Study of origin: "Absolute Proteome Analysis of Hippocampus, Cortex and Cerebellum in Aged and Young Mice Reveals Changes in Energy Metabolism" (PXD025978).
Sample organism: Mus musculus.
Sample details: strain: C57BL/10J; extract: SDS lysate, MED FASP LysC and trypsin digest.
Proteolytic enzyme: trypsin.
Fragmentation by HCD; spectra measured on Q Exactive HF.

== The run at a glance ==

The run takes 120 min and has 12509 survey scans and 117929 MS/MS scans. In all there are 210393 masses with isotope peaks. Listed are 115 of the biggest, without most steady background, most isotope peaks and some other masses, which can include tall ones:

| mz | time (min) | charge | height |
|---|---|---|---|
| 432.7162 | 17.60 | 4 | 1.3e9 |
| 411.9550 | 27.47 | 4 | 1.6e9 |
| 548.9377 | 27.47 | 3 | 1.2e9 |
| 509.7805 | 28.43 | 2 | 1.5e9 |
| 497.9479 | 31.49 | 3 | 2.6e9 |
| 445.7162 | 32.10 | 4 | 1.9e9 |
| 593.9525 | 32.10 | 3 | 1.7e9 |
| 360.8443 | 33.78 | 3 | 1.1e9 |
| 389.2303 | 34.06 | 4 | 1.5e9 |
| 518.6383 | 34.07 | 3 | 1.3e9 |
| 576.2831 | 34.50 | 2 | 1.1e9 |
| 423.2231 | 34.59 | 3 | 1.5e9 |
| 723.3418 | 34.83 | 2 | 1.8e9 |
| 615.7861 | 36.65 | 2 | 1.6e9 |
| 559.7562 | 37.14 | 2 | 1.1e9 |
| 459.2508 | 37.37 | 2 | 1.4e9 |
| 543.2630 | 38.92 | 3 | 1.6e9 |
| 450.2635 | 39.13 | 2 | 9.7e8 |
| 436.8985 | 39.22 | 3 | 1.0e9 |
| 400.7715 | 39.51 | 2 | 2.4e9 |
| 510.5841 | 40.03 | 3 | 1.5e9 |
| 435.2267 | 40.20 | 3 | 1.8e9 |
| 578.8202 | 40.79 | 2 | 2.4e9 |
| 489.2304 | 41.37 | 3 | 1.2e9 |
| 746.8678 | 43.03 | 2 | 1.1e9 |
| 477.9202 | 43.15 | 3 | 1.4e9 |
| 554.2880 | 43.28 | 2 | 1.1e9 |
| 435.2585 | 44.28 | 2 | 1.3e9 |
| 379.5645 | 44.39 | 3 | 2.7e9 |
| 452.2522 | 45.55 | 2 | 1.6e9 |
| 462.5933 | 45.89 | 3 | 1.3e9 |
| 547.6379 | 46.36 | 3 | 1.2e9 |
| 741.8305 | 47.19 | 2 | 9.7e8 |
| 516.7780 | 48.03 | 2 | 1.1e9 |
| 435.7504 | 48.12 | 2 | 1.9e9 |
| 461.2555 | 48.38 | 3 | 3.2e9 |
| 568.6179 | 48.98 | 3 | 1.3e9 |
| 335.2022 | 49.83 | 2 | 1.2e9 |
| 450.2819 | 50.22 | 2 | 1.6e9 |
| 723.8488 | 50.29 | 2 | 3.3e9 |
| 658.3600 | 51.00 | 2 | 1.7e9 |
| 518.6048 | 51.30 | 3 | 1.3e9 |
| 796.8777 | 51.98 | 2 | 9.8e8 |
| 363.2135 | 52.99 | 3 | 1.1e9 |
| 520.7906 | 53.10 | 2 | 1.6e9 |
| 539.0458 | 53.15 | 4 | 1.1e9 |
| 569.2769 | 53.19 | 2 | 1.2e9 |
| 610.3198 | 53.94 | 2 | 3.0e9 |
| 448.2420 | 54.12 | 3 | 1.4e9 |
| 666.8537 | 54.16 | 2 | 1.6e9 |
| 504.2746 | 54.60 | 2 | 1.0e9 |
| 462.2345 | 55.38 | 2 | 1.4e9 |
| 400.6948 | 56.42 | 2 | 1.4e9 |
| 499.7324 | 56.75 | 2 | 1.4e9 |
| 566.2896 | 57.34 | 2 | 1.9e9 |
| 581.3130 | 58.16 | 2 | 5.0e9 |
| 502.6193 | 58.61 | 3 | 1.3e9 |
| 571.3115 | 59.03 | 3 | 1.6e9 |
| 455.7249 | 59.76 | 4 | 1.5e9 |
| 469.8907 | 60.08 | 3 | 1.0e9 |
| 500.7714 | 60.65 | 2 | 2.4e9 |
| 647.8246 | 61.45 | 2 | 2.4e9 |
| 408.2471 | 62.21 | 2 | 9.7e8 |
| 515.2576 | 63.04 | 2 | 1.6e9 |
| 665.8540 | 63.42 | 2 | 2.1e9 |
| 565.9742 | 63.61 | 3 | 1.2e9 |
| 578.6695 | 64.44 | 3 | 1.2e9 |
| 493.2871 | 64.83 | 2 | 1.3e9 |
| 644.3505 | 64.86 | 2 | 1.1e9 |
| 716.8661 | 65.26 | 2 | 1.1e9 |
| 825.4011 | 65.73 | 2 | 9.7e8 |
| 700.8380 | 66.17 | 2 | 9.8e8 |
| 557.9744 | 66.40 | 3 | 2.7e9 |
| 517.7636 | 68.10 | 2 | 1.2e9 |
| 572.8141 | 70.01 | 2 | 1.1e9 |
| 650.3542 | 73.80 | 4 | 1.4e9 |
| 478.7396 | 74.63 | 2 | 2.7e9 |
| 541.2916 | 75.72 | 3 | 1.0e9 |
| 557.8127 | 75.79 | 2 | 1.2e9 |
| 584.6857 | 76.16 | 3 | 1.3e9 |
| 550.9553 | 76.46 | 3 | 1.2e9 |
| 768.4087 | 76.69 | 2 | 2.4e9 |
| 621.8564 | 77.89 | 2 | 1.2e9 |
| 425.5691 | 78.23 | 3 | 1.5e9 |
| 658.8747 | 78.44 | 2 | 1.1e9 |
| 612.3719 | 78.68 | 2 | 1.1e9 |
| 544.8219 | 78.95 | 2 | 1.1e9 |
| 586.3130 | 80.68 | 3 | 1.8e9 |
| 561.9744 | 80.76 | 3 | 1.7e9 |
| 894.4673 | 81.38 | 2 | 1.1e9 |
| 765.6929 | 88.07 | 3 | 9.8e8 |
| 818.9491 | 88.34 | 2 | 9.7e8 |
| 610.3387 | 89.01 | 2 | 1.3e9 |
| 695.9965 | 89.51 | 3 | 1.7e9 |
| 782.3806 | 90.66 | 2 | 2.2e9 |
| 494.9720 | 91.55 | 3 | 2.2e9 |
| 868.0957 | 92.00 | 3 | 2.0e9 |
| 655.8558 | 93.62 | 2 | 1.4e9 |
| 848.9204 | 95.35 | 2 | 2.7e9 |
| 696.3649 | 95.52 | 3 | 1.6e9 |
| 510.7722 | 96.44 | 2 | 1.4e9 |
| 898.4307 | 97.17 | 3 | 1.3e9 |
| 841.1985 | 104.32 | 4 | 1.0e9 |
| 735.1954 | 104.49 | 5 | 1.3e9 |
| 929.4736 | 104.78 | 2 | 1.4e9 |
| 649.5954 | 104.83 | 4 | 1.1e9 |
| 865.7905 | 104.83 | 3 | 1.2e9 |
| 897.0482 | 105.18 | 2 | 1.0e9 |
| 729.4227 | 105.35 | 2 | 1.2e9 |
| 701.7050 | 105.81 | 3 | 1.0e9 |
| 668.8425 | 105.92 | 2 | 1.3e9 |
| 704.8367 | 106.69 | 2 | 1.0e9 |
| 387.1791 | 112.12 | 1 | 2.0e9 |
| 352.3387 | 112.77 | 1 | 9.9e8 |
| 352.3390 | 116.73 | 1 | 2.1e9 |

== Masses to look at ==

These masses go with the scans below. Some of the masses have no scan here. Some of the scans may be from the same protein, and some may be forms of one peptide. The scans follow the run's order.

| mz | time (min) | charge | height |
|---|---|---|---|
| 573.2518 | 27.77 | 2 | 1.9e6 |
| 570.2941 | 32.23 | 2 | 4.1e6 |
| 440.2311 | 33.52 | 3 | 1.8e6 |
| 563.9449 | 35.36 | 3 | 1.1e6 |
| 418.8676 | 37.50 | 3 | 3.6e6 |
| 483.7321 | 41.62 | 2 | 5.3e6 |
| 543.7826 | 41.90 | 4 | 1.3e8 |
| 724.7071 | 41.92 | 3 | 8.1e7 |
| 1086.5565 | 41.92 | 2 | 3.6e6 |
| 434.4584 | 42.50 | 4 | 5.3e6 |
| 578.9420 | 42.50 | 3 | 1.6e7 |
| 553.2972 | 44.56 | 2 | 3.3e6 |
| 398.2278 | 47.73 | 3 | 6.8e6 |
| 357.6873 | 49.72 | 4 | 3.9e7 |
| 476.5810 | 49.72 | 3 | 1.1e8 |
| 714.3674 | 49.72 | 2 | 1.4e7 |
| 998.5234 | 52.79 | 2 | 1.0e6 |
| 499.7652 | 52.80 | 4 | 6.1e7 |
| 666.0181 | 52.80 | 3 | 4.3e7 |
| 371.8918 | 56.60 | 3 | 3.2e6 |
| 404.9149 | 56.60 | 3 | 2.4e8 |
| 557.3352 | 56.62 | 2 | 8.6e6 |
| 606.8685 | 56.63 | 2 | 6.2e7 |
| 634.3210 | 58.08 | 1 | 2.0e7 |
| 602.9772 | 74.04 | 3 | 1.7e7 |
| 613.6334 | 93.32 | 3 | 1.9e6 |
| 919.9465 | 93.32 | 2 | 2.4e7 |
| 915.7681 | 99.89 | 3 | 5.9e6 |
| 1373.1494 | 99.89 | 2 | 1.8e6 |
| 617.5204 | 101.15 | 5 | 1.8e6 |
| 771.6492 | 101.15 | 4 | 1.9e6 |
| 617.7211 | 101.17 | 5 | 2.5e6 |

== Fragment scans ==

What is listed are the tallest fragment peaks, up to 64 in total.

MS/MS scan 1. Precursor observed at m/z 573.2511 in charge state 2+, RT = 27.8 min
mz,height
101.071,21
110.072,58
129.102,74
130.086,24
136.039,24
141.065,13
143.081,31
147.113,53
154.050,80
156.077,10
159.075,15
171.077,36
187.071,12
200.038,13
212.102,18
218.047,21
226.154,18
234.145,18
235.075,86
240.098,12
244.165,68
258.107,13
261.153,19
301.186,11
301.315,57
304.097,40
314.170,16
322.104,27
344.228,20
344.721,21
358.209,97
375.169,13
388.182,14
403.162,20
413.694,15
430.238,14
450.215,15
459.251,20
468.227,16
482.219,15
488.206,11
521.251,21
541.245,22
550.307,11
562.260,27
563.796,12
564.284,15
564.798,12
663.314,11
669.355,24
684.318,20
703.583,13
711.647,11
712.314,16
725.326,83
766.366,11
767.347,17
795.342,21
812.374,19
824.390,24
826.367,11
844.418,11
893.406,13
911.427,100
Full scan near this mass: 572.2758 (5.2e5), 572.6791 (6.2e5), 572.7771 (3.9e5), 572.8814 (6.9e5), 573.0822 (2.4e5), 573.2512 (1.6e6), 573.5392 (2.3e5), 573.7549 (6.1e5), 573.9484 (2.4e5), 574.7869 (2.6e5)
Plausible peptides:
- SM[Oxidation]SVYCTPNK [99%]
Source protein: Sarcoplasmic/endoplasmic reticulum calcium ATPase 2 (Atp2a2, O55143)
Peak annotations:
  911.43 y8
  358.21 y3
  235.08 b2
  725.33 y6
  129.10 y1-18
  147.11 y1
  304.10 b3-18
  171.08 b2-64
  562.26 y5
  322.10 b3
  824.39 y7
  130.09 y1-17
  403.16 b4-18
  459.25 y4
  261.15 y2
  893.41 y8-18
  258.11 b3-64

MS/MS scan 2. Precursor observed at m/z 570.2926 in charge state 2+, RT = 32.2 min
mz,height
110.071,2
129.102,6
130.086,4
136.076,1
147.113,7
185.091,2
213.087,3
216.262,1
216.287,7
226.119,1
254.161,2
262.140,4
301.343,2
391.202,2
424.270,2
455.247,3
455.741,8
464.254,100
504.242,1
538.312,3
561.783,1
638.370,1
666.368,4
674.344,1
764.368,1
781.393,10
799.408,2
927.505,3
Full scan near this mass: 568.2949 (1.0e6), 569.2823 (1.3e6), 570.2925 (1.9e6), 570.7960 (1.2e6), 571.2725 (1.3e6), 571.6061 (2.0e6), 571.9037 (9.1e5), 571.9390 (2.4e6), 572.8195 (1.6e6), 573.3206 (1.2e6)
Plausible peptides:
- PDPRAVNQDK [99%]
Source protein: Sarcoplasmic/endoplasmic reticulum calcium ATPase 2 (Atp2a2, O55143) (or a close relative)
Peak annotations:
  464.25 y8(2+)
  455.74 y8-17(2+)
  147.11 y1
  129.10 y1-18
  262.14 y2
  130.09 y1-17
  666.37 int(PRAVNQ)
  538.31 int(PRAVN)
  927.51 y8
  213.09 b2
  455.25 y8-18(2+)
  185.09 a2
  254.16 int(PR)
  504.24 y4
  561.78 precursor-17(2+)
  674.34 y6

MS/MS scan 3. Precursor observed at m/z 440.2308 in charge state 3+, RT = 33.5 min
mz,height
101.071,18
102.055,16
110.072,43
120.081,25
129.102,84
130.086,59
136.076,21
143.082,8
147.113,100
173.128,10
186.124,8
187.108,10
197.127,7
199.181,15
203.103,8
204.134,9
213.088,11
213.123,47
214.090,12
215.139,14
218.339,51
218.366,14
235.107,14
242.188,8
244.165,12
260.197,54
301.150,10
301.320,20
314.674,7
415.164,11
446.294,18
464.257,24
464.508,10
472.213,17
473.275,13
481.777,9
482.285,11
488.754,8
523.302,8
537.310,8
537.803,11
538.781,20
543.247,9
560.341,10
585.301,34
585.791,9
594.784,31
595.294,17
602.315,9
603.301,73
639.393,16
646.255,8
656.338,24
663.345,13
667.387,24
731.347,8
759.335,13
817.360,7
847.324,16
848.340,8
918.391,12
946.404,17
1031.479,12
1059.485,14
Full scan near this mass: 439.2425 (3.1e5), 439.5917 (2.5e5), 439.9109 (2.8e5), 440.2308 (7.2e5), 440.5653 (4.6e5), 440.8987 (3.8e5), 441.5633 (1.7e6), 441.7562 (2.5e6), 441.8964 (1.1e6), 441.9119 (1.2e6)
Plausible peptides:
- IERAN[Deamidated]ACNSVIK [90%]
Source protein: Sarcoplasmic/endoplasmic reticulum calcium ATPase 2 (Atp2a2, O55143)
Peak annotations:
  147.11 y1
  129.10 y1-18
  603.30 y11(2+)
  130.09 y1-17
  260.20 y2
  585.30 b5
  594.78 y11-17(2+)
  656.34 b6
  538.78 y10(2+)
  446.29 y4
  472.21 int(ERAN[Deamidated])
  102.06 Imm-E
  215.14 a2
  1059.49 b10
  663.35 y6
  759.34 b7
  560.34 y5
  301.15 int(NSV)
  731.35 a7
  242.19 y2-18

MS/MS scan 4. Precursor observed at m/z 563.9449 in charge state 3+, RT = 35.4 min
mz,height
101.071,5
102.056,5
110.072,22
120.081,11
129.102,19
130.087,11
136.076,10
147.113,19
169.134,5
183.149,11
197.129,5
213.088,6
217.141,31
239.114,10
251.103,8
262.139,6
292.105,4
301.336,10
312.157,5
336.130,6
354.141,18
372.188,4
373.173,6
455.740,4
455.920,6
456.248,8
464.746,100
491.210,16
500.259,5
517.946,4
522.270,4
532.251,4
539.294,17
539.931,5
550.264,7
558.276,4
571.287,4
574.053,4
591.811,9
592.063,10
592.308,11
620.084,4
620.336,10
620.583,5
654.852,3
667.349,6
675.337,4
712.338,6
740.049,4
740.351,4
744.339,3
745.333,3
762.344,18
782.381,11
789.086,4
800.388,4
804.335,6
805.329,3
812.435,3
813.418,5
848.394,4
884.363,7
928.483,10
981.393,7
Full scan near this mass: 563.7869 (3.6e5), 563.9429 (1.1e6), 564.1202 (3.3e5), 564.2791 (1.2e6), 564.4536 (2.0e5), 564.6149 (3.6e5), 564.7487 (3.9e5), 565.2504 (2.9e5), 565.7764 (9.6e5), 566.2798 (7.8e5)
Plausible peptides:
- HTDPVPDPRAVN[Deamidated]QDK [90%]
Source protein: Sarcoplasmic/endoplasmic reticulum calcium ATPase 2 (Atp2a2, O55143) (or a close relative)
Peak annotations:
  464.75 y8(2+)
  110.07 Imm-H
  147.11 y1
  129.10 y1-18
  762.34 b7
  354.14 b3
  539.29 int(PRAVN[Deamidated])
  130.09 y1-17
  239.11 b2
  928.48 y8
  550.26 b5
  667.35 int(PRAVN[Deamidated]Q)
  213.09 int(DP)
  336.13 b3-18
  373.17 y3-17
  262.14 y2
  312.16 int(DPV)
  101.07 Imm-Q
  169.13 int(PV-28)
  813.42 y7-18
  197.13 int(PV)
  455.74 y8-18(2+)
  532.25 b5-18
  372.19 y3-18
  675.34 y6
  558.28 precursor-17(3+)
  522.27 a5
  744.34 b7-18

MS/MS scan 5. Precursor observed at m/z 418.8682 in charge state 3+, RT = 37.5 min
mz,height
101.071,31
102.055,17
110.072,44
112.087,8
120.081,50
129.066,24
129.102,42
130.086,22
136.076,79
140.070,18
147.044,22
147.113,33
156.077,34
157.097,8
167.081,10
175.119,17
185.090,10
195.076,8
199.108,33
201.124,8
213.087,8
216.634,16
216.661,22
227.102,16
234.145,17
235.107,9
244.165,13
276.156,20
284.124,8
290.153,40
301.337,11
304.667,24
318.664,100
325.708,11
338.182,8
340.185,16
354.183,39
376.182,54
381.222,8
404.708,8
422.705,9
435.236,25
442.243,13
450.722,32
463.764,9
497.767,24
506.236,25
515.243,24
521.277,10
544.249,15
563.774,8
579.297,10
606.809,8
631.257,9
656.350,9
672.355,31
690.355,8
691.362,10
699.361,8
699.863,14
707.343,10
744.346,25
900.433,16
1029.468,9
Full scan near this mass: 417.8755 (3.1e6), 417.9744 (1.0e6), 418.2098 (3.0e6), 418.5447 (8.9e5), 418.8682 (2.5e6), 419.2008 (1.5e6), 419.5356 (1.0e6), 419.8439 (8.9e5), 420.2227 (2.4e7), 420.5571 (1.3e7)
Plausible peptides:
- GAPEGVIDRCTH [99%]
Source protein: Sarcoplasmic/endoplasmic reticulum calcium ATPase 2 (Atp2a2, O55143)
Peak annotations:
  376.18 y10(3+)
  110.07 Imm-H
  156.08 y1
  450.72 y8(2+)
  101.07 a2
  744.35 y6
  506.24 y9-18(2+)
  515.24 y9(2+)
  129.07 b2
  102.06 Imm-E
  900.43 y8
  631.26 y5
  284.12 int(PEG)
  563.77 y10(2+)
  112.09 Imm-R-17

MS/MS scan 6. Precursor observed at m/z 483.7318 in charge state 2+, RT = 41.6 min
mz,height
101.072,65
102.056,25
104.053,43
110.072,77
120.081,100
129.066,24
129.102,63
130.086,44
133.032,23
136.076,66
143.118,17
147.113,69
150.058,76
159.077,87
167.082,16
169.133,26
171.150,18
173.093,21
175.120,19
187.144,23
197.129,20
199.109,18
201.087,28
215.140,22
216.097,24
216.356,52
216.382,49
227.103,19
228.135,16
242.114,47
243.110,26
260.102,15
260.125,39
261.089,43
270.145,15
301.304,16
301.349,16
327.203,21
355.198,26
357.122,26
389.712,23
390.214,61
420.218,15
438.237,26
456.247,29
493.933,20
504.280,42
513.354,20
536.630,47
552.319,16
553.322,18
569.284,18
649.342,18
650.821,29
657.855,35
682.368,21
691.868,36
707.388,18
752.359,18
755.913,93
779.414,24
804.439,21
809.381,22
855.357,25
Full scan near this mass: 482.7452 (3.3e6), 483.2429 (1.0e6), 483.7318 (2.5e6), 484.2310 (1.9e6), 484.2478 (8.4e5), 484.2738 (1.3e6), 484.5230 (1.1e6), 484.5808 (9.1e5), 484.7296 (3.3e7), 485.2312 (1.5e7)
Plausible peptides:
- TGTLTTNQM [30%]
- another sequence or form [70%]
Source protein: Sarcoplasmic/endoplasmic reticulum calcium ATPase 2 (Atp2a2, O55143) (or a close relative), if the peptide is right
Peak annotations:
  159.08 b2
  150.06 y1
  101.07 Imm-Q
  242.11 b3-18
  261.09 y2-17
  104.05 Imm-M
  260.13 b3
  456.25 b5-18
  355.20 b4-18

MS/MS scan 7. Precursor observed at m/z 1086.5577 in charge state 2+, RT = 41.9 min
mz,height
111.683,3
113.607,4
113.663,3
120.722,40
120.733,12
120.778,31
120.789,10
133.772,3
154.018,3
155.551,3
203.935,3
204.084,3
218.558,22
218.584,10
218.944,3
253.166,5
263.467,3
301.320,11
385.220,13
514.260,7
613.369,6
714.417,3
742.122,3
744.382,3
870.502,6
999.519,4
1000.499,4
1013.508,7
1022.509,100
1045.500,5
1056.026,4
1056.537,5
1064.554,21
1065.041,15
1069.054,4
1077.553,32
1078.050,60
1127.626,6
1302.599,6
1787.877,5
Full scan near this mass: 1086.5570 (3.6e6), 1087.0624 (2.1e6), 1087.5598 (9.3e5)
Plausible peptides:
- IRDEMVATEQERTPLQQK [90%]
Source protein: Sarcoplasmic/endoplasmic reticulum calcium ATPase 2 (Atp2a2, O55143)
Peak annotations:
  1078.05 precursor-17(2+)
  1077.55 precursor-18(2+)
  385.22 b3
  514.26 b4
  1013.51 b17(2+)
  1127.63 y9
  613.37 y5
  1302.60 b11
  1045.50 b9
  1787.88 y15
  253.17 b2-17
  714.42 y6
  744.38 b6

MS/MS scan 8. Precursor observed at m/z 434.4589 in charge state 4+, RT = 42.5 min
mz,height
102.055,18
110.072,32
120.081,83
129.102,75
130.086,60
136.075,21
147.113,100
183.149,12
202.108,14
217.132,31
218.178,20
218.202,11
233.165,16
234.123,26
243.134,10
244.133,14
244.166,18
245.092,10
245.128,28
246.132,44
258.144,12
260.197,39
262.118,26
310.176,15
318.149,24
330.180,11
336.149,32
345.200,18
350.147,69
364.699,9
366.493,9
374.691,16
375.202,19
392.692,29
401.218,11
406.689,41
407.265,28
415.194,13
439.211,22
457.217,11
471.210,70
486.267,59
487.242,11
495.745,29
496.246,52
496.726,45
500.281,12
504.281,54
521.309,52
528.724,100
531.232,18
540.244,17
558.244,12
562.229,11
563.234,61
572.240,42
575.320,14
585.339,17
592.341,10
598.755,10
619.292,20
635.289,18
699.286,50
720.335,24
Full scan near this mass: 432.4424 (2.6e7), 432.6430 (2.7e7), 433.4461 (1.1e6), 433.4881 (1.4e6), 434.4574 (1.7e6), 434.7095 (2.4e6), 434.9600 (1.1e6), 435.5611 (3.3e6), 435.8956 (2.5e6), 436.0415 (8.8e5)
Plausible peptides:
- REEM[Oxidation]HLEDSANFIK [99%]
Source protein: Sarcoplasmic/endoplasmic reticulum calcium ATPase 2 (Atp2a2, O55143)
Peak annotations:
  528.72 b8(2+)
  147.11 y1
  120.08 Imm-F
  129.10 y1-18
  471.21 b7(2+)
  350.15 b5(2+)
  563.23 b9-18(2+)
  130.09 y1-17
  504.28 y4-17
  521.31 y4
  699.29 b5
  572.24 b9(2+)
  406.69 b6(2+)
  260.20 y2
  110.07 Imm-H
  407.27 y3
  234.12 int(NF-28)
  262.12 int(NF)
  375.20 int(NFI)
  102.06 Imm-E
  635.29 b5-64
  575.32 y5-17
  415.19 b3
  562.23 b4
  243.13 int(LE)
  592.34 y5
  598.76 b10-18(2+)

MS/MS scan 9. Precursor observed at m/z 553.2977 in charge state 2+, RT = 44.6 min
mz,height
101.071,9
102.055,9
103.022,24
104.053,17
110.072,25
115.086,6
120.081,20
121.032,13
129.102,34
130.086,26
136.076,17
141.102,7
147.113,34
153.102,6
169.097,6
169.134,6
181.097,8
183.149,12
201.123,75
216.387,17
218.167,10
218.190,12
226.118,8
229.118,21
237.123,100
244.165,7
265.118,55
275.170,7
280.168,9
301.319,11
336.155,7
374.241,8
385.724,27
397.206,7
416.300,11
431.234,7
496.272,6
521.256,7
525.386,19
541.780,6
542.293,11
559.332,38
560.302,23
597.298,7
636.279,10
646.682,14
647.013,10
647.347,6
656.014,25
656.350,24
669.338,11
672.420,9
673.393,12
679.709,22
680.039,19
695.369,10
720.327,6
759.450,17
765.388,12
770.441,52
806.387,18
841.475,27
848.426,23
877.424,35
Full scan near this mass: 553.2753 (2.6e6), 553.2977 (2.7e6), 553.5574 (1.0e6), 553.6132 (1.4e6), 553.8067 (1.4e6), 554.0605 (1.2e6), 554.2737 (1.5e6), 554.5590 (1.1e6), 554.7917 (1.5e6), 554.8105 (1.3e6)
Plausible peptides:
- TYAPIGEVQK [99%]
Source protein: Sarcoplasmic/endoplasmic reticulum calcium ATPase 2 (Atp2a2, O55143)
Peak annotations:
  237.12 a2
  265.12 b2
  770.44 y7
  129.10 y1-18
  147.11 y1
  385.72 y7(2+)
  841.48 y8
  130.09 y1-17
  560.30 y5
  136.08 Imm-Y
  673.39 y6
  542.29 y5-18
  101.07 Imm-Q
  102.06 Imm-E
  374.24 y3
  336.16 b3
  275.17 y2
  397.21 int(PIGE)

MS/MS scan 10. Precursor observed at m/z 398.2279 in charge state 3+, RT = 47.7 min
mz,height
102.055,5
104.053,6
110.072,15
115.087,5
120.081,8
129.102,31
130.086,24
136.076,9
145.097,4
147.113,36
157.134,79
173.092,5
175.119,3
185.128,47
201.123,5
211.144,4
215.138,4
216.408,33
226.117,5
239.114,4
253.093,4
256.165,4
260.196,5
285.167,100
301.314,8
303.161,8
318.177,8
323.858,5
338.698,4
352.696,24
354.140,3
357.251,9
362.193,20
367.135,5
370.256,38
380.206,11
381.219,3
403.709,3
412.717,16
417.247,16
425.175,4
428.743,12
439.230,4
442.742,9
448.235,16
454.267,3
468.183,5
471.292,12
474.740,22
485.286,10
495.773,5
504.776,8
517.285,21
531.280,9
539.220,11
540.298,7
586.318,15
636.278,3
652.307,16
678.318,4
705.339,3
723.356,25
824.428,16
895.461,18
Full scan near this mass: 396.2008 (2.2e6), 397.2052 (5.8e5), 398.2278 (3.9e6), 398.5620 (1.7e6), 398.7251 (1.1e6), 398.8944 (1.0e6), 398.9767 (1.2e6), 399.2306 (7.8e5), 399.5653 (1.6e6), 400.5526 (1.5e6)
Plausible peptides:
- LALATHDNPLK [99%]
Source protein: Sarcoplasmic/endoplasmic reticulum calcium ATPase 2 (Atp2a2, O55143)
Peak annotations:
  157.13 a2
  185.13 b2
  147.11 y1
  129.10 y1-18
  130.09 y1-17
  362.19 y6(2+)
  895.46 y8
  412.72 y7(2+)
  448.24 y8(2+)
  824.43 y7
  110.07 Imm-H
  586.32 y5
  471.29 y4
  357.25 y3
  504.78 y9(2+)
  540.30 y10(2+)
  468.18 int(THDN)
  260.20 y2
  367.14 int(HDN)
  495.77 y9-18(2+)
  173.09 int(AT)
  211.14 int(PL)
  425.18 int(ATHD)
  239.11 int(TH)
  253.09 int(HD)
  145.10 int(AT-28)
  256.17 int(ALA)
  439.23 y8-18(2+)
  403.71 y7-18(2+)
  454.27 y4-17
  354.14 int(THD)

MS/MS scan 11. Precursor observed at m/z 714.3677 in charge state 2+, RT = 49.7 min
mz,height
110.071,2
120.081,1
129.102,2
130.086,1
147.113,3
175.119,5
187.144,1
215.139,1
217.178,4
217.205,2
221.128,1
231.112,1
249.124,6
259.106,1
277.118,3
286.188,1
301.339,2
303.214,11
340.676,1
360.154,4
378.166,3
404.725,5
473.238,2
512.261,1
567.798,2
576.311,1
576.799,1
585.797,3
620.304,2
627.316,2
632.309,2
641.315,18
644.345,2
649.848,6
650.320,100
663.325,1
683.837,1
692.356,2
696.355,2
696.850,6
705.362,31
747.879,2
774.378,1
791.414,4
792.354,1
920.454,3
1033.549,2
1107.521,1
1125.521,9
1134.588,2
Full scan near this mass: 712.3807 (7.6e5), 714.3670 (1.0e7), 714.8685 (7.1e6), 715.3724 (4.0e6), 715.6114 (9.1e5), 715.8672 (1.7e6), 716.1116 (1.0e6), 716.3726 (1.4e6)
Plausible peptides:
- EFTLEFSRDRK [99%]
Source protein: Sarcoplasmic/endoplasmic reticulum calcium ATPase 2 (Atp2a2, O55143) (or a close relative)
Peak annotations:
  705.36 precursor-18(2+)
  641.32 b10(2+)
  303.21 y2
  1125.52 b9
  649.85 y10(2+)
  249.12 a2
  404.73 y6(2+)
  360.15 b3-18
  791.41 y6-17
  920.45 y7-17
  147.11 y1
  277.12 b2
  378.17 b3
  129.10 y1-18
  1033.55 y8-17
  1134.59 y9-17
  473.24 b4-18
  644.35 y5-17
  567.80 y9-17(2+)
  632.31 b10-18(2+)
  576.31 y9(2+)
  130.09 y1-17
  120.08 Imm-F
  259.11 b2-18
  215.14 int(TL)
  286.19 y2-17
  187.14 int(TL-28)
  1107.52 b9-18

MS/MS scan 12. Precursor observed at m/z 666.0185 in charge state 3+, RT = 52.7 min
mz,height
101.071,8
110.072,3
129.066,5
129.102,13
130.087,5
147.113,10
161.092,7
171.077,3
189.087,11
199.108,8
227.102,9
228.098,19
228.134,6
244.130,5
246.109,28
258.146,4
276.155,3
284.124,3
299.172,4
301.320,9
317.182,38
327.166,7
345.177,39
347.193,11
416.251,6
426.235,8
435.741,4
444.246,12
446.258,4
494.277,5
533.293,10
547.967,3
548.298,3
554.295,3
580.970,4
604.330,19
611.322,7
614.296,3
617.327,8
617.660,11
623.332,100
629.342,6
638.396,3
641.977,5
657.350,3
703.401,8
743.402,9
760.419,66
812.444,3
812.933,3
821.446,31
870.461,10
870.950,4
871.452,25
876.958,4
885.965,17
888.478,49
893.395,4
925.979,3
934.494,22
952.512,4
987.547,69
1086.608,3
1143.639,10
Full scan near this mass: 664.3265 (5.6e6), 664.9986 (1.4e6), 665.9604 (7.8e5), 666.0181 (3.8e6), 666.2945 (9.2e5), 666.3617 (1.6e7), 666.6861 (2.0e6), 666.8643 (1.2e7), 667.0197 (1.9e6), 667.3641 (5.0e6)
Compared with scan 5, the neutral mass is about 741.45 Da heavier. The peaks in common include that scan's b2. Shifted by that mass, divided by the ion's charge: scan 5's y8(2+) to 821.45 (y15(2+) here), y9(2+) to 885.97 (y16(2+) here), y10(2+) to 934.49 (y17(2+) here), y10(3+) to 623.33 (y17(3+) here).
Plausible peptides:
- GAPEGVIDRCTHIRVGSTK [90%]
Source protein: Sarcoplasmic/endoplasmic reticulum calcium ATPase 2 (Atp2a2, O55143)
Peak annotations:
  623.33 y17(3+)
  317.18 y3-18
  821.45 y15(2+)
  934.49 y17(2+)
  885.97 y16(2+)
  129.10 y1-18
  147.11 y1
  743.40 y13(2+)
  101.07 a2
  629.34 y11(2+)
  129.07 b2
  130.09 y1-17
  244.13 int(VGS)
  876.96 y16-18(2+)
  925.98 y17-17(2+)
  110.07 Imm-H
  812.93 y15-17(2+)
  812.44 y15-18(2+)
  284.12 int(PEG)
Looks chimeric with: TSGVVQGVASVAEK, charge 2, m/z 666.36; its peaks: b2 189.09, b3 246.11, y2 276.16, b4 345.18, y3 347.19, b5 444.25, y4 446.26, y5 533.29, y6 604.33, y7 703.40, y8 760.42, y9 888.48, y10 987.55, y12 1143.64

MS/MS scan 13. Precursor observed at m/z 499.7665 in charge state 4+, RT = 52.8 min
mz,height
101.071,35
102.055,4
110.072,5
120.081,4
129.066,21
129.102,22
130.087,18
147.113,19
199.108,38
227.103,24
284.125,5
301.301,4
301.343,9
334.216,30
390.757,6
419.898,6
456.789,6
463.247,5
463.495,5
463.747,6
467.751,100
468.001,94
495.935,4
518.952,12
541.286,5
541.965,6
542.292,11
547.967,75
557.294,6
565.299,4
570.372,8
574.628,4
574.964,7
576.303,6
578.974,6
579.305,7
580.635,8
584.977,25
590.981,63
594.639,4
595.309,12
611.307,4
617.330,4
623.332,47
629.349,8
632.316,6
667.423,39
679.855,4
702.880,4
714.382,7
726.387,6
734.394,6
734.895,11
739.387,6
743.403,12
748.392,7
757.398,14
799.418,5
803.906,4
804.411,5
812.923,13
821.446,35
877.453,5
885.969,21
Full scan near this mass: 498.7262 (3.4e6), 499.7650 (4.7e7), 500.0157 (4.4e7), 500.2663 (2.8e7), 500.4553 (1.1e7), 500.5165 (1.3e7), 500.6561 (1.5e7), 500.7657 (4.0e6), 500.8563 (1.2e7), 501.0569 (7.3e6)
The same neutral mass as scan 12, at another charge and at about the same time. The peaks in common include that scan's b2, y1, y11(2+), y13(2+), y15(2+), y16(2+) and y17(3+).
Plausible peptides:
- GAPEGVIDRCTHIRVGSTK [90%]
Source protein: Sarcoplasmic/endoplasmic reticulum calcium ATPase 2 (Atp2a2, O55143)
Peak annotations:
  467.75 y17(4+)
  468.00 y17(4+)+i
  547.97 y15(3+)
  590.98 y16(3+)
  623.33 y17(3+)
  199.11 int(PE-28)
  821.45 y15(2+)
  101.07 a2
  227.10 int(PE)
  129.10 y1-18
  885.97 y16(2+)
  129.07 b2
  147.11 y1
  130.09 y1-17
  743.40 y13(2+)
  734.90 y13-17(2+)
  542.29 y10-18(2+)
  629.35 y11(2+)
  734.39 y13-18(2+)
  419.90 y11(3+)
  110.07 Imm-H
  284.13 int(PEG)
  877.45 b9-18
  495.94 y13(3+)
  102.06 Imm-E
  611.31 int(PEGVID)

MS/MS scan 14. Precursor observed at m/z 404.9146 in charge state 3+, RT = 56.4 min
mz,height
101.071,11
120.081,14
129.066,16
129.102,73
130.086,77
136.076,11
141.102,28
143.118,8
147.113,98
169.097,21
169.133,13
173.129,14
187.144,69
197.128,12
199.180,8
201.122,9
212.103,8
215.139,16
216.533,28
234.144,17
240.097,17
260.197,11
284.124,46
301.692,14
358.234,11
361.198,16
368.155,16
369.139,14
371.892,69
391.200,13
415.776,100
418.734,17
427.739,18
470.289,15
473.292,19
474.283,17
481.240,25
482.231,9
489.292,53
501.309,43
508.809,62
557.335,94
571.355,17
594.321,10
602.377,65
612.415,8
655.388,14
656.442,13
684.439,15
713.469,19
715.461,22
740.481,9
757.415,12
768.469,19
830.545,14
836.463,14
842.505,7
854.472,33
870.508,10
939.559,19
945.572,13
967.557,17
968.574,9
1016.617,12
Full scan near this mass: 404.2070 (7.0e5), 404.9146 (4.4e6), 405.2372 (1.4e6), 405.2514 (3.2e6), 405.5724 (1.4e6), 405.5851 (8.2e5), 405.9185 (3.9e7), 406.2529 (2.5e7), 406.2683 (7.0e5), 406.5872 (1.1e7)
Plausible peptides:
- VPADIRLTSIK [99%]
Source protein: Sarcoplasmic/endoplasmic reticulum calcium ATPase 2 (Atp2a2, O55143)
Peak annotations:
  415.78 y7(2+)
  147.11 y1
  557.34 y10(2+)
  130.09 y1-17
  129.10 y1-18
  371.89 y10(3+)
  508.81 y9(2+)
  284.12 int(PAD)
  473.29 y8(2+)
  830.55 y7
  945.57 y8
  169.13 a2
  1016.62 y9
  197.13 b2
  260.20 y2

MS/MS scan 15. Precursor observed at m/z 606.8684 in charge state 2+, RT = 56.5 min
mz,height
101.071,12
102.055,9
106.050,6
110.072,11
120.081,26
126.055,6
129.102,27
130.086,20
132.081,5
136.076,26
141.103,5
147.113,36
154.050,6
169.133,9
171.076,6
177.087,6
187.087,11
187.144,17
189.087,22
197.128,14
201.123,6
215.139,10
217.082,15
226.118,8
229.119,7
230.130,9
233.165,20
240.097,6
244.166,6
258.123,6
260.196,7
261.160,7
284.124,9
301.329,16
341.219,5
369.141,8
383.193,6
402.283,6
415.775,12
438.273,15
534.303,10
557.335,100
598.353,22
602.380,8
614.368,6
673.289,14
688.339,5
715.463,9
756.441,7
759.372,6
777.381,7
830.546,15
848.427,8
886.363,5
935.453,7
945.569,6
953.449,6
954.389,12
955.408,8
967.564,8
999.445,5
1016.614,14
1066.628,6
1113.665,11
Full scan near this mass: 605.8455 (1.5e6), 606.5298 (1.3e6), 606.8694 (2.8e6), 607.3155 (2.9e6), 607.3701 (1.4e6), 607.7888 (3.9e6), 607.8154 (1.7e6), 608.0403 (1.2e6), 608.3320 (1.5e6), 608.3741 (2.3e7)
Same neutral mass as scan 14, at another charge and at about the same time. The peaks in common include scan 14's b2, y1, y2, y7, y7(2+), y8, y9 and y10(2+).
Plausible peptides:
- VPADIRLTSIK [99%]
Source protein: Sarcoplasmic/endoplasmic reticulum calcium ATPase 2 (Atp2a2, O55143)
Peak annotations:
  557.34 y10(2+)
  147.11 y1
  129.10 y1-18
  598.35 precursor-17(2+)
  130.09 y1-17
  830.55 y7
  1016.61 y9
  197.13 b2
  415.78 y7(2+)
  1113.67 y10
  169.13 a2
  284.12 int(PAD)
  260.20 y2
  1066.63 b10
  383.19 b4
  945.57 y8

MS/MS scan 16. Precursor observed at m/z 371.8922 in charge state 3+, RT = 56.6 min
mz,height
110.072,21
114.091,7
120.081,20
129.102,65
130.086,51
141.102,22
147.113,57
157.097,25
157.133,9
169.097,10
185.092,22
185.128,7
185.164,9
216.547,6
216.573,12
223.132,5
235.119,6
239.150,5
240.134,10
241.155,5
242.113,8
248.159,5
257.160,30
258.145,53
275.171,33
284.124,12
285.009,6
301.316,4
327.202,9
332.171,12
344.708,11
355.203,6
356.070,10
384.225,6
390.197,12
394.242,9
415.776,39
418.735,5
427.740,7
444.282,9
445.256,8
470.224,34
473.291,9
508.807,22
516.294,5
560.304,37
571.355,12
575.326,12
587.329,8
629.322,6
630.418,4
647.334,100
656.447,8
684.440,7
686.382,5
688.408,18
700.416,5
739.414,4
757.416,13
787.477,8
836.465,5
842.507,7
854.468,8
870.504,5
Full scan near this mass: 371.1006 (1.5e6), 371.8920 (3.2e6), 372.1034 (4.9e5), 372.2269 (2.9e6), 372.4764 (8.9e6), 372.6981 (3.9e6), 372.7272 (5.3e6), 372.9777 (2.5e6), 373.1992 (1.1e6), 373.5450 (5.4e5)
Against scan 14, this peptide measures about 99.07 Da lighter. The two peak together, so the shorter may have broken off the longer in the ion source. Recurring here: that scan's y1, y7(2+), y8(2+) and y9(2+).
Plausible peptides:
- PADIRLTSIK [99%]
Source protein: Sarcoplasmic/endoplasmic reticulum calcium ATPase 2 (Atp2a2, O55143)
Peak annotations:
  129.10 y1-18
  147.11 y1
  130.09 y1-17
  415.78 y7(2+)
  141.10 a2
  508.81 y9(2+)
  284.12 b3
  169.10 b2
  473.29 y8(2+)
  854.47 b8
  427.74 b8(2+)
  384.23 b7(2+)
  836.47 b8-18
  418.74 b8-18(2+)

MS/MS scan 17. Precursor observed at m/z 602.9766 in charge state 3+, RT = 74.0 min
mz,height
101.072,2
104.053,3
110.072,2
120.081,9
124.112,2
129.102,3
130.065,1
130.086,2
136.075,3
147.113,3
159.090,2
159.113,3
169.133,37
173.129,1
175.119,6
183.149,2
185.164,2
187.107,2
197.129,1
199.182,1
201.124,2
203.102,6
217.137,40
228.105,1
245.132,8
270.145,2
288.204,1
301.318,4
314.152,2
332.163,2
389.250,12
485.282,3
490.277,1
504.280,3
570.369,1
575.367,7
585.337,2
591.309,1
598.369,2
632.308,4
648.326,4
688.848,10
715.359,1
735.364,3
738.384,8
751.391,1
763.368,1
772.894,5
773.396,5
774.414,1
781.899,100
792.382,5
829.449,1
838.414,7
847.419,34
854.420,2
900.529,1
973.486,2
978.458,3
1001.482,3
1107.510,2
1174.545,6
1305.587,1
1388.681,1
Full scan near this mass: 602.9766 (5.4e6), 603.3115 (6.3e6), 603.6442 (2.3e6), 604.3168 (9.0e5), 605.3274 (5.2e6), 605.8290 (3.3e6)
Plausible peptides:
- IMSVIREWGSGSDTLR [99%]
Source protein: Sarcoplasmic/endoplasmic reticulum calcium ATPase 2 (Atp2a2, O55143)
Peak annotations:
  781.90 y14(2+)
  217.14 a2
  847.42 y15(2+)
  389.25 y3
  688.85 y12(2+)
  245.13 b2
  738.38 y13(2+)
  838.41 y15-18(2+)
  175.12 y1
  773.40 y14-18(2+)+i
  792.38 y8
  772.89 y14-18(2+)
  632.31 y11(2+)
  648.33 y6
  104.05 Imm-M
  978.46 y9
  159.11 int(SV-28)
  735.36 y7
  504.28 y4
  314.15 b3-18
  332.16 b3
  159.09 Imm-W
  187.11 int(SV)
  1107.51 y10
  591.31 y5
  288.20 y2

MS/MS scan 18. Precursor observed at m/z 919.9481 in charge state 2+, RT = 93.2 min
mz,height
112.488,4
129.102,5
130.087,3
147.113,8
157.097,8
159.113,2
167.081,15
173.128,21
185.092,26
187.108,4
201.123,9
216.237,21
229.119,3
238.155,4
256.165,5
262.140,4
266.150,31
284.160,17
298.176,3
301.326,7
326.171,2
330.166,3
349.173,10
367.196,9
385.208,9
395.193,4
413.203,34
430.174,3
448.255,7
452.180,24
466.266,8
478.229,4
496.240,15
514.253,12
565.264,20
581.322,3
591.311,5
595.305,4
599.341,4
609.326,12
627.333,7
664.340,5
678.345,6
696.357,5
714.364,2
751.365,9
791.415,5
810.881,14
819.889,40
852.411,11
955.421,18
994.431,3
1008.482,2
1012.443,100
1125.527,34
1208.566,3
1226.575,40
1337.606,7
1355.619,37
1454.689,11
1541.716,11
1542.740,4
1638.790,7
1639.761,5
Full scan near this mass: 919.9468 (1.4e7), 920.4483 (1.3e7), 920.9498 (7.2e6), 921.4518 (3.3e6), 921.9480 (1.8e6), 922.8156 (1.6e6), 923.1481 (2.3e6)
Plausible peptides:
- SLPSVETLGCTSVICSDK [99%]
Source protein: Sarcoplasmic/endoplasmic reticulum calcium ATPase 2 (Atp2a2, O55143) (or a close relative)
Peak annotations:
  1012.44 y10
  1226.58 y12
  819.89 y16(2+)
  1355.62 y13
  1125.53 y11
  413.20 int(PSVE)
  266.15 int(PSV-18)
  185.09 int(PS)
  452.18 y4
  173.13 a2
  565.26 y5
  955.42 y9
  284.16 int(PSV)
  167.08 int(PS-18)
  810.88 y16-18(2+)
  514.25 int(PSVET)
  852.41 y8
  1541.72 y15
  1454.69 y14
  349.17 y3
  751.37 y7
  201.12 b2
  367.20 b4-18
  385.21 b4
  466.27 b5-18
  157.10 int(PS-28)
  147.11 y1
  627.33 int(PSVETL)
  1337.61 y13-18
  664.34 y6
  129.10 y1-18
  696.36 b7-18
  262.14 y2
  187.11 int(SV)
  595.31 b6-18
  994.43 y10-18
  229.12 int(VE)
  1208.57 y12-18
  330.17 int(VET)
  298.18 b3
  130.09 y1-17
  714.36 b7
  159.11 int(SV-28)

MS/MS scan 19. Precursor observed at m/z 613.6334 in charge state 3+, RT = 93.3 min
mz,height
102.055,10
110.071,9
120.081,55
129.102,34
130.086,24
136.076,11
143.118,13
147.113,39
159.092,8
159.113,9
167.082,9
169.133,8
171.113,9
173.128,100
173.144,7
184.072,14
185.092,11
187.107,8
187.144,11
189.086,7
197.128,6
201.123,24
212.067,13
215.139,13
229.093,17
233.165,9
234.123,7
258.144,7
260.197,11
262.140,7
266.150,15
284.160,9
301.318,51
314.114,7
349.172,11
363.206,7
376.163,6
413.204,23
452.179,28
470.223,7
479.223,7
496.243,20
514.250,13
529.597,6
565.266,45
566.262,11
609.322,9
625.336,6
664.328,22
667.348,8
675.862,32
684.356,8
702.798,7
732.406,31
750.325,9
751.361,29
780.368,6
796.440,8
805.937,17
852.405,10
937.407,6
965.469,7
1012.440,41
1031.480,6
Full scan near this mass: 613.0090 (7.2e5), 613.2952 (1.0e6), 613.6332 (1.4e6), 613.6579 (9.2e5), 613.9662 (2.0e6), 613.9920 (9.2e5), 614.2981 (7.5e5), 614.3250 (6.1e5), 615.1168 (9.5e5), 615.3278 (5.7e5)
The same neutral mass as scan 18, at another charge and at about the same time. Recurring here: that scan's y2, y3, y4, y5, y6, y7, y8 and y10.
Plausible peptides:
- SLPSVETLGCTSVICSDK [95%]
Source protein: Sarcoplasmic/endoplasmic reticulum calcium ATPase 2 (Atp2a2, O55143) (or a close relative)
Peak annotations:
  173.13 a2
  565.27 y5
  1012.44 y10
  147.11 y1
  129.10 y1-18
  751.36 y7
  452.18 y4
  201.12 b2
  130.09 y1-17
  413.20 int(PSVE)
  664.33 y6
  266.15 int(PSV-18)
  514.25 int(PSVET)
  349.17 y3
  852.41 y8
  102.06 Imm-E
  284.16 int(PSV)
  262.14 y2
  937.41 y9-18

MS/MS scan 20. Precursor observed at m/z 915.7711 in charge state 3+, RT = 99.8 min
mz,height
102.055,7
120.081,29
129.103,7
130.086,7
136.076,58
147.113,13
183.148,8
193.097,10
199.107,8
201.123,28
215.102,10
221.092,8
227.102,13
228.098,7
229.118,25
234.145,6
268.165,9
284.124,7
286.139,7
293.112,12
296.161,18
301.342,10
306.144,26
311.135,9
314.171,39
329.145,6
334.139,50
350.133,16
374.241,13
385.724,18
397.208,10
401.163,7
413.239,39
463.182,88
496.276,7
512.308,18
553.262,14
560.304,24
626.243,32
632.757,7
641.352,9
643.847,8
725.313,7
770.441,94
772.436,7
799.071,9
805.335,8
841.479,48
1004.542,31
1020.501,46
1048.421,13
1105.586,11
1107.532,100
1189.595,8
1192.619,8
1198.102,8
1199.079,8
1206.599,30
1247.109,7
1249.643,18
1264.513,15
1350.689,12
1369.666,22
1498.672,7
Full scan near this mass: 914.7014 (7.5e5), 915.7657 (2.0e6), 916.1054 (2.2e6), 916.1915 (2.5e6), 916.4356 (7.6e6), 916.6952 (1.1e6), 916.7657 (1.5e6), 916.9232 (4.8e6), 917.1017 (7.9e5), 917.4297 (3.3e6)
Compared with scan 9, the neutral mass is about 1639.71 Da heavier. The peaks in common include scan 9's y1, y3, y5, y7, y7(2+) and y8.
Plausible peptides:
- VEGDTCSLNEFSITGSTYAPIGEVQK [99%]
Source protein: Sarcoplasmic/endoplasmic reticulum calcium ATPase 2 (Atp2a2, O55143)
Peak annotations:
  770.44 y7
  136.08 Imm-Y
  841.48 y8
  1004.54 y9
  120.08 Imm-F
  201.12 a2
  229.12 b2
  560.30 y5
  385.72 y7(2+)
  1249.64 y12
  1264.51 b12-18
  1048.42 b10
  147.11 y1
  374.24 y3
  1350.69 y13
  1105.59 y10
  397.21 int(PIGE)
  268.17 int(PIG)
  1192.62 y11
  805.34 b8
  401.16 b4
  129.10 y1-18
  496.28 int(PIGEV)
  102.06 Imm-E
  130.09 y1-17
  286.14 b3

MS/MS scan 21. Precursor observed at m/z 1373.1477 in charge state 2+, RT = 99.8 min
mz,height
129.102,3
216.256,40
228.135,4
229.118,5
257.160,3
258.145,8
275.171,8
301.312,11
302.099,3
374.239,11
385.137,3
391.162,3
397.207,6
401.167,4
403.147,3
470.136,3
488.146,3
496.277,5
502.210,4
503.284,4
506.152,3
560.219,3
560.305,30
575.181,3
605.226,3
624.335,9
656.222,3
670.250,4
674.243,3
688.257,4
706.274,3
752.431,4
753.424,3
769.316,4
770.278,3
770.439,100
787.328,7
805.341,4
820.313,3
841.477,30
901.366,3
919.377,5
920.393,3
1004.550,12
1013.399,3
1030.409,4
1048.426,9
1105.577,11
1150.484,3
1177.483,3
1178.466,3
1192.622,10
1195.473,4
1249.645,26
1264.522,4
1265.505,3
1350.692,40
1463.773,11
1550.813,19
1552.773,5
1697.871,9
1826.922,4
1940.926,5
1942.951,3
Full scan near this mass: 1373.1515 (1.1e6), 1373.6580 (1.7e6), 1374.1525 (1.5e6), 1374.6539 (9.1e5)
Same neutral mass as scan 20, at another charge and at about the same time. Recurring here: that scan's y5, y7, y8, y9, y10, y11, y12 and y13.
Plausible peptides:
- VEGDTCSLNEFSITGSTYAPIGEVQK [99%]
Source protein: Sarcoplasmic/endoplasmic reticulum calcium ATPase 2 (Atp2a2, O55143)
Peak annotations:
  770.44 y7
  1350.69 y13
  841.48 y8
  560.31 y5
  1249.65 y12
  1550.81 y15
  1004.55 y9
  1463.77 y14
  374.24 y3
  1105.58 y10
  1192.62 y11
  1048.43 b10
  1697.87 y16
  624.34 int(PIGEVQ)
  275.17 y2
  258.15 a3
  787.33 b8-18
  397.21 int(PIGE)
  496.28 int(PIGEV)
  919.38 b9
  229.12 b2
  805.34 b8
  228.14 int(LN)
  503.28 y4
  502.21 b5
  1264.52 b12-18
  1826.92 y17
  1030.41 b10-18
  401.17 b4
  752.43 y7-18
  257.16 y2-18
  391.16 int(NEF)
  753.42 y7-17
  129.10 y1-18
  1178.47 b11-17
  605.23 b6
  674.24 b7-18
  1177.48 b11-18
  302.10 int(EGD)
  1265.51 b12-17
  403.15 int(EGDT)
  901.37 b9-18

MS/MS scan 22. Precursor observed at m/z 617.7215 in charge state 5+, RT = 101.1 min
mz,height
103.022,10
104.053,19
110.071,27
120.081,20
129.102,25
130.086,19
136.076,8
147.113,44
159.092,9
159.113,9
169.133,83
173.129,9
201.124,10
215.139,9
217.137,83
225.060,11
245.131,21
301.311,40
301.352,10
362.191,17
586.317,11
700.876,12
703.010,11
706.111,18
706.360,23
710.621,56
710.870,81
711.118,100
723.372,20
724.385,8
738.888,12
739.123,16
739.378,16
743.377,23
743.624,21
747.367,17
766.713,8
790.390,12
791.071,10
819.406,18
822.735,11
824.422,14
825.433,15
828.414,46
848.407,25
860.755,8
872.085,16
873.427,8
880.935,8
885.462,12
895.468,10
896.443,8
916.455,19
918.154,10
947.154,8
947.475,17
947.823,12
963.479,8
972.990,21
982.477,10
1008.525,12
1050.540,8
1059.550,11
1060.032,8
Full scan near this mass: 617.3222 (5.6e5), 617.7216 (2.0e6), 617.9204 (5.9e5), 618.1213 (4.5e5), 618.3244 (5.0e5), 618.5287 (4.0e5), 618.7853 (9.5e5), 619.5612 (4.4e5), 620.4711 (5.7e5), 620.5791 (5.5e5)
Plausible peptides:
- IMSVIREWGSGSDTLRCLALATHDNPLK picked at isotope +1 [90%]
Source protein: Sarcoplasmic/endoplasmic reticulum calcium ATPase 2 (Atp2a2, O55143)
Peak annotations:
  217.14 a2
  147.11 y1
  110.07 Imm-H
  129.10 y1-18
  706.36 y6-17
  245.13 b2
  723.37 y6
  104.05 Imm-M
  130.09 y1-17
  362.19 y6(2+)
  824.42 y7
  586.32 y5
  918.15 y25(3+)
  895.47 y8
  159.09 Imm-W
  947.15 y26(3+)

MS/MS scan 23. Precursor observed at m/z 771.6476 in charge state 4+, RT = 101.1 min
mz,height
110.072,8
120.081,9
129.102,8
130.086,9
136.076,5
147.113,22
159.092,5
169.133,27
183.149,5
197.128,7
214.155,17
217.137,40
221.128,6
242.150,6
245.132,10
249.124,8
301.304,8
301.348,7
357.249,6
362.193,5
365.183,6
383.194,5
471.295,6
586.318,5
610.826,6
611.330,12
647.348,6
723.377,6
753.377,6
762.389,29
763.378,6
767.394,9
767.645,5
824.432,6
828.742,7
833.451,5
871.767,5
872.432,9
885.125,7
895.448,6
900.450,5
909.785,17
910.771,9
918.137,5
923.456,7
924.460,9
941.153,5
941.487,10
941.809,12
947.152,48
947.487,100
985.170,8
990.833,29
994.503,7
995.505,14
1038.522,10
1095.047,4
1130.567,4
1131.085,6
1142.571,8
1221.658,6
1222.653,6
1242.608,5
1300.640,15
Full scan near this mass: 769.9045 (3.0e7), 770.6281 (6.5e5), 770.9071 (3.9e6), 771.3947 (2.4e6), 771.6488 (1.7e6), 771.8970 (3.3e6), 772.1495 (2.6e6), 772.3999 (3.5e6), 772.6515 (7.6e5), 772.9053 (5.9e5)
Against scan 10, the neutral mass is about 1890.90 Da heavier. The peaks in common include scan 10's y1, y3, y4, y5, y6(2+), y7 and y8.
Plausible peptides:
- IMSVIREWGSGSDTLRCLALATHDNPLK [90%]
Source protein: Sarcoplasmic/endoplasmic reticulum calcium ATPase 2 (Atp2a2, O55143)
Peak annotations:
  947.49 y26(3+)+i
  947.15 y26(3+)
  217.14 a2
  990.83 y27(3+)
  147.11 y1
  909.79 b25(3+)
  245.13 b2
  1038.52 b19(2+)
  130.09 y1-17
  767.39 precursor-17(4+)
  110.07 Imm-H
  129.10 y1-18
  1142.57 b10-17
  994.50 b18-17(2+)
  885.13 y24(3+)
  895.45 y8
  824.43 y7
  357.25 y3
  723.38 y6
  471.30 y4
  362.19 y6(2+)
  918.14 y25(3+)
  833.45 y15(2+)
  767.65 precursor-17(4+)+i
  159.09 Imm-W
  586.32 y5
  871.77 b24(3+)
  1095.05 b20(2+)
  1130.57 b21(2+)

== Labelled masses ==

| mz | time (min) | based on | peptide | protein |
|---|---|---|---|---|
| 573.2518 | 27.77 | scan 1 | SM[Oxidation]SVYCTPNK | Atp2a2 |
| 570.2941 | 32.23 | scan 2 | PDPRAVNQDK | Atp2a2 (or a close relative) |
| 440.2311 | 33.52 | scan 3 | IERAN[Deamidated]ACNSVIK | Atp2a2 |
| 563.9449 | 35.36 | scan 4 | HTDPVPDPRAVN[Deamidated]QDK | Atp2a2 (or a close relative) |
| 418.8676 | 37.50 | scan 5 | GAPEGVIDRCTH | Atp2a2 |
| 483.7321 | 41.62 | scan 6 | TGTLTTNQM (only a guess) | Atp2a2 (or a close relative), if the peptide is right |
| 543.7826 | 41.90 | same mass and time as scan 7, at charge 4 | IRDEMVATEQERTPLQQK | Atp2a2 |
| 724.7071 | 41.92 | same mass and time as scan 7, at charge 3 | IRDEMVATEQERTPLQQK | Atp2a2 |
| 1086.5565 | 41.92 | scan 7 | IRDEMVATEQERTPLQQK | Atp2a2 |
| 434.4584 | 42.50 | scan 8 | REEM[Oxidation]HLEDSANFIK | Atp2a2 |
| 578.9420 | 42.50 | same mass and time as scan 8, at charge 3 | REEM[Oxidation]HLEDSANFIK | Atp2a2 |
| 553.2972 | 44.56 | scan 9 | TYAPIGEVQK | Atp2a2 |
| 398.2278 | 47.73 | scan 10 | LALATHDNPLK | Atp2a2 |
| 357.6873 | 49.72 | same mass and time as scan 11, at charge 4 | EFTLEFSRDRK | Atp2a2 (or a close relative) |
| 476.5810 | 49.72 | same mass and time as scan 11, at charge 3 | EFTLEFSRDRK | Atp2a2 (or a close relative) |
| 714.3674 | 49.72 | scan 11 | EFTLEFSRDRK | Atp2a2 (or a close relative) |
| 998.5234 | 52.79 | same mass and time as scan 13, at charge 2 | GAPEGVIDRCTHIRVGSTK | Atp2a2 |
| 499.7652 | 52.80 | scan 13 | GAPEGVIDRCTHIRVGSTK | Atp2a2 |
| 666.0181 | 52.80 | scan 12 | GAPEGVIDRCTHIRVGSTK | Atp2a2 |
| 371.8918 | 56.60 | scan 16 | PADIRLTSIK | Atp2a2 |
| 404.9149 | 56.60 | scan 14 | VPADIRLTSIK | Atp2a2 |
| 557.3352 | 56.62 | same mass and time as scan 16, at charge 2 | PADIRLTSIK | Atp2a2 |
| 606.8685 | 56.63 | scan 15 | VPADIRLTSIK | Atp2a2 |
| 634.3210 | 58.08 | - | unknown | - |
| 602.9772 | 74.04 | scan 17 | IMSVIREWGSGSDTLR | Atp2a2 |
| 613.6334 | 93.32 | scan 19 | SLPSVETLGCTSVICSDK | Atp2a2 (or a close relative) |
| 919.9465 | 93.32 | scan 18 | SLPSVETLGCTSVICSDK | Atp2a2 (or a close relative) |
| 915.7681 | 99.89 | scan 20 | VEGDTCSLNEFSITGSTYAPIGEVQK | Atp2a2 |
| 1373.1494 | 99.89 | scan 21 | VEGDTCSLNEFSITGSTYAPIGEVQK | Atp2a2 |
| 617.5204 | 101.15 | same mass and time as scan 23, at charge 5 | IMSVIREWGSGSDTLRCLALATHDNPLK | Atp2a2 |
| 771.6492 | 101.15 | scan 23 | IMSVIREWGSGSDTLRCLALATHDNPLK | Atp2a2 |
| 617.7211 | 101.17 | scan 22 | IMSVIREWGSGSDTLRCLALATHDNPLK picked at isotope +1 | Atp2a2 |

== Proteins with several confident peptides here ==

- Scans 1, 2, 3, 4, 5, 7, 8, 9, 10, 11, 12, 13, 14, 15, 16, 17, 18, 19, 20, 21, 22 and 23: 17 peptides of Sarcoplasmic/endoplasmic reticulum calcium ATPase 2 (Atp2a2, O55143). These scans cover residues 159-169, 190-204, 235-252, 335-352, 372-397, 465-476, 482-502, 515-533 and 544-585 of its 1044 residues. 4 of the peptides could also come from a close relative. Scan 6 may belong here too.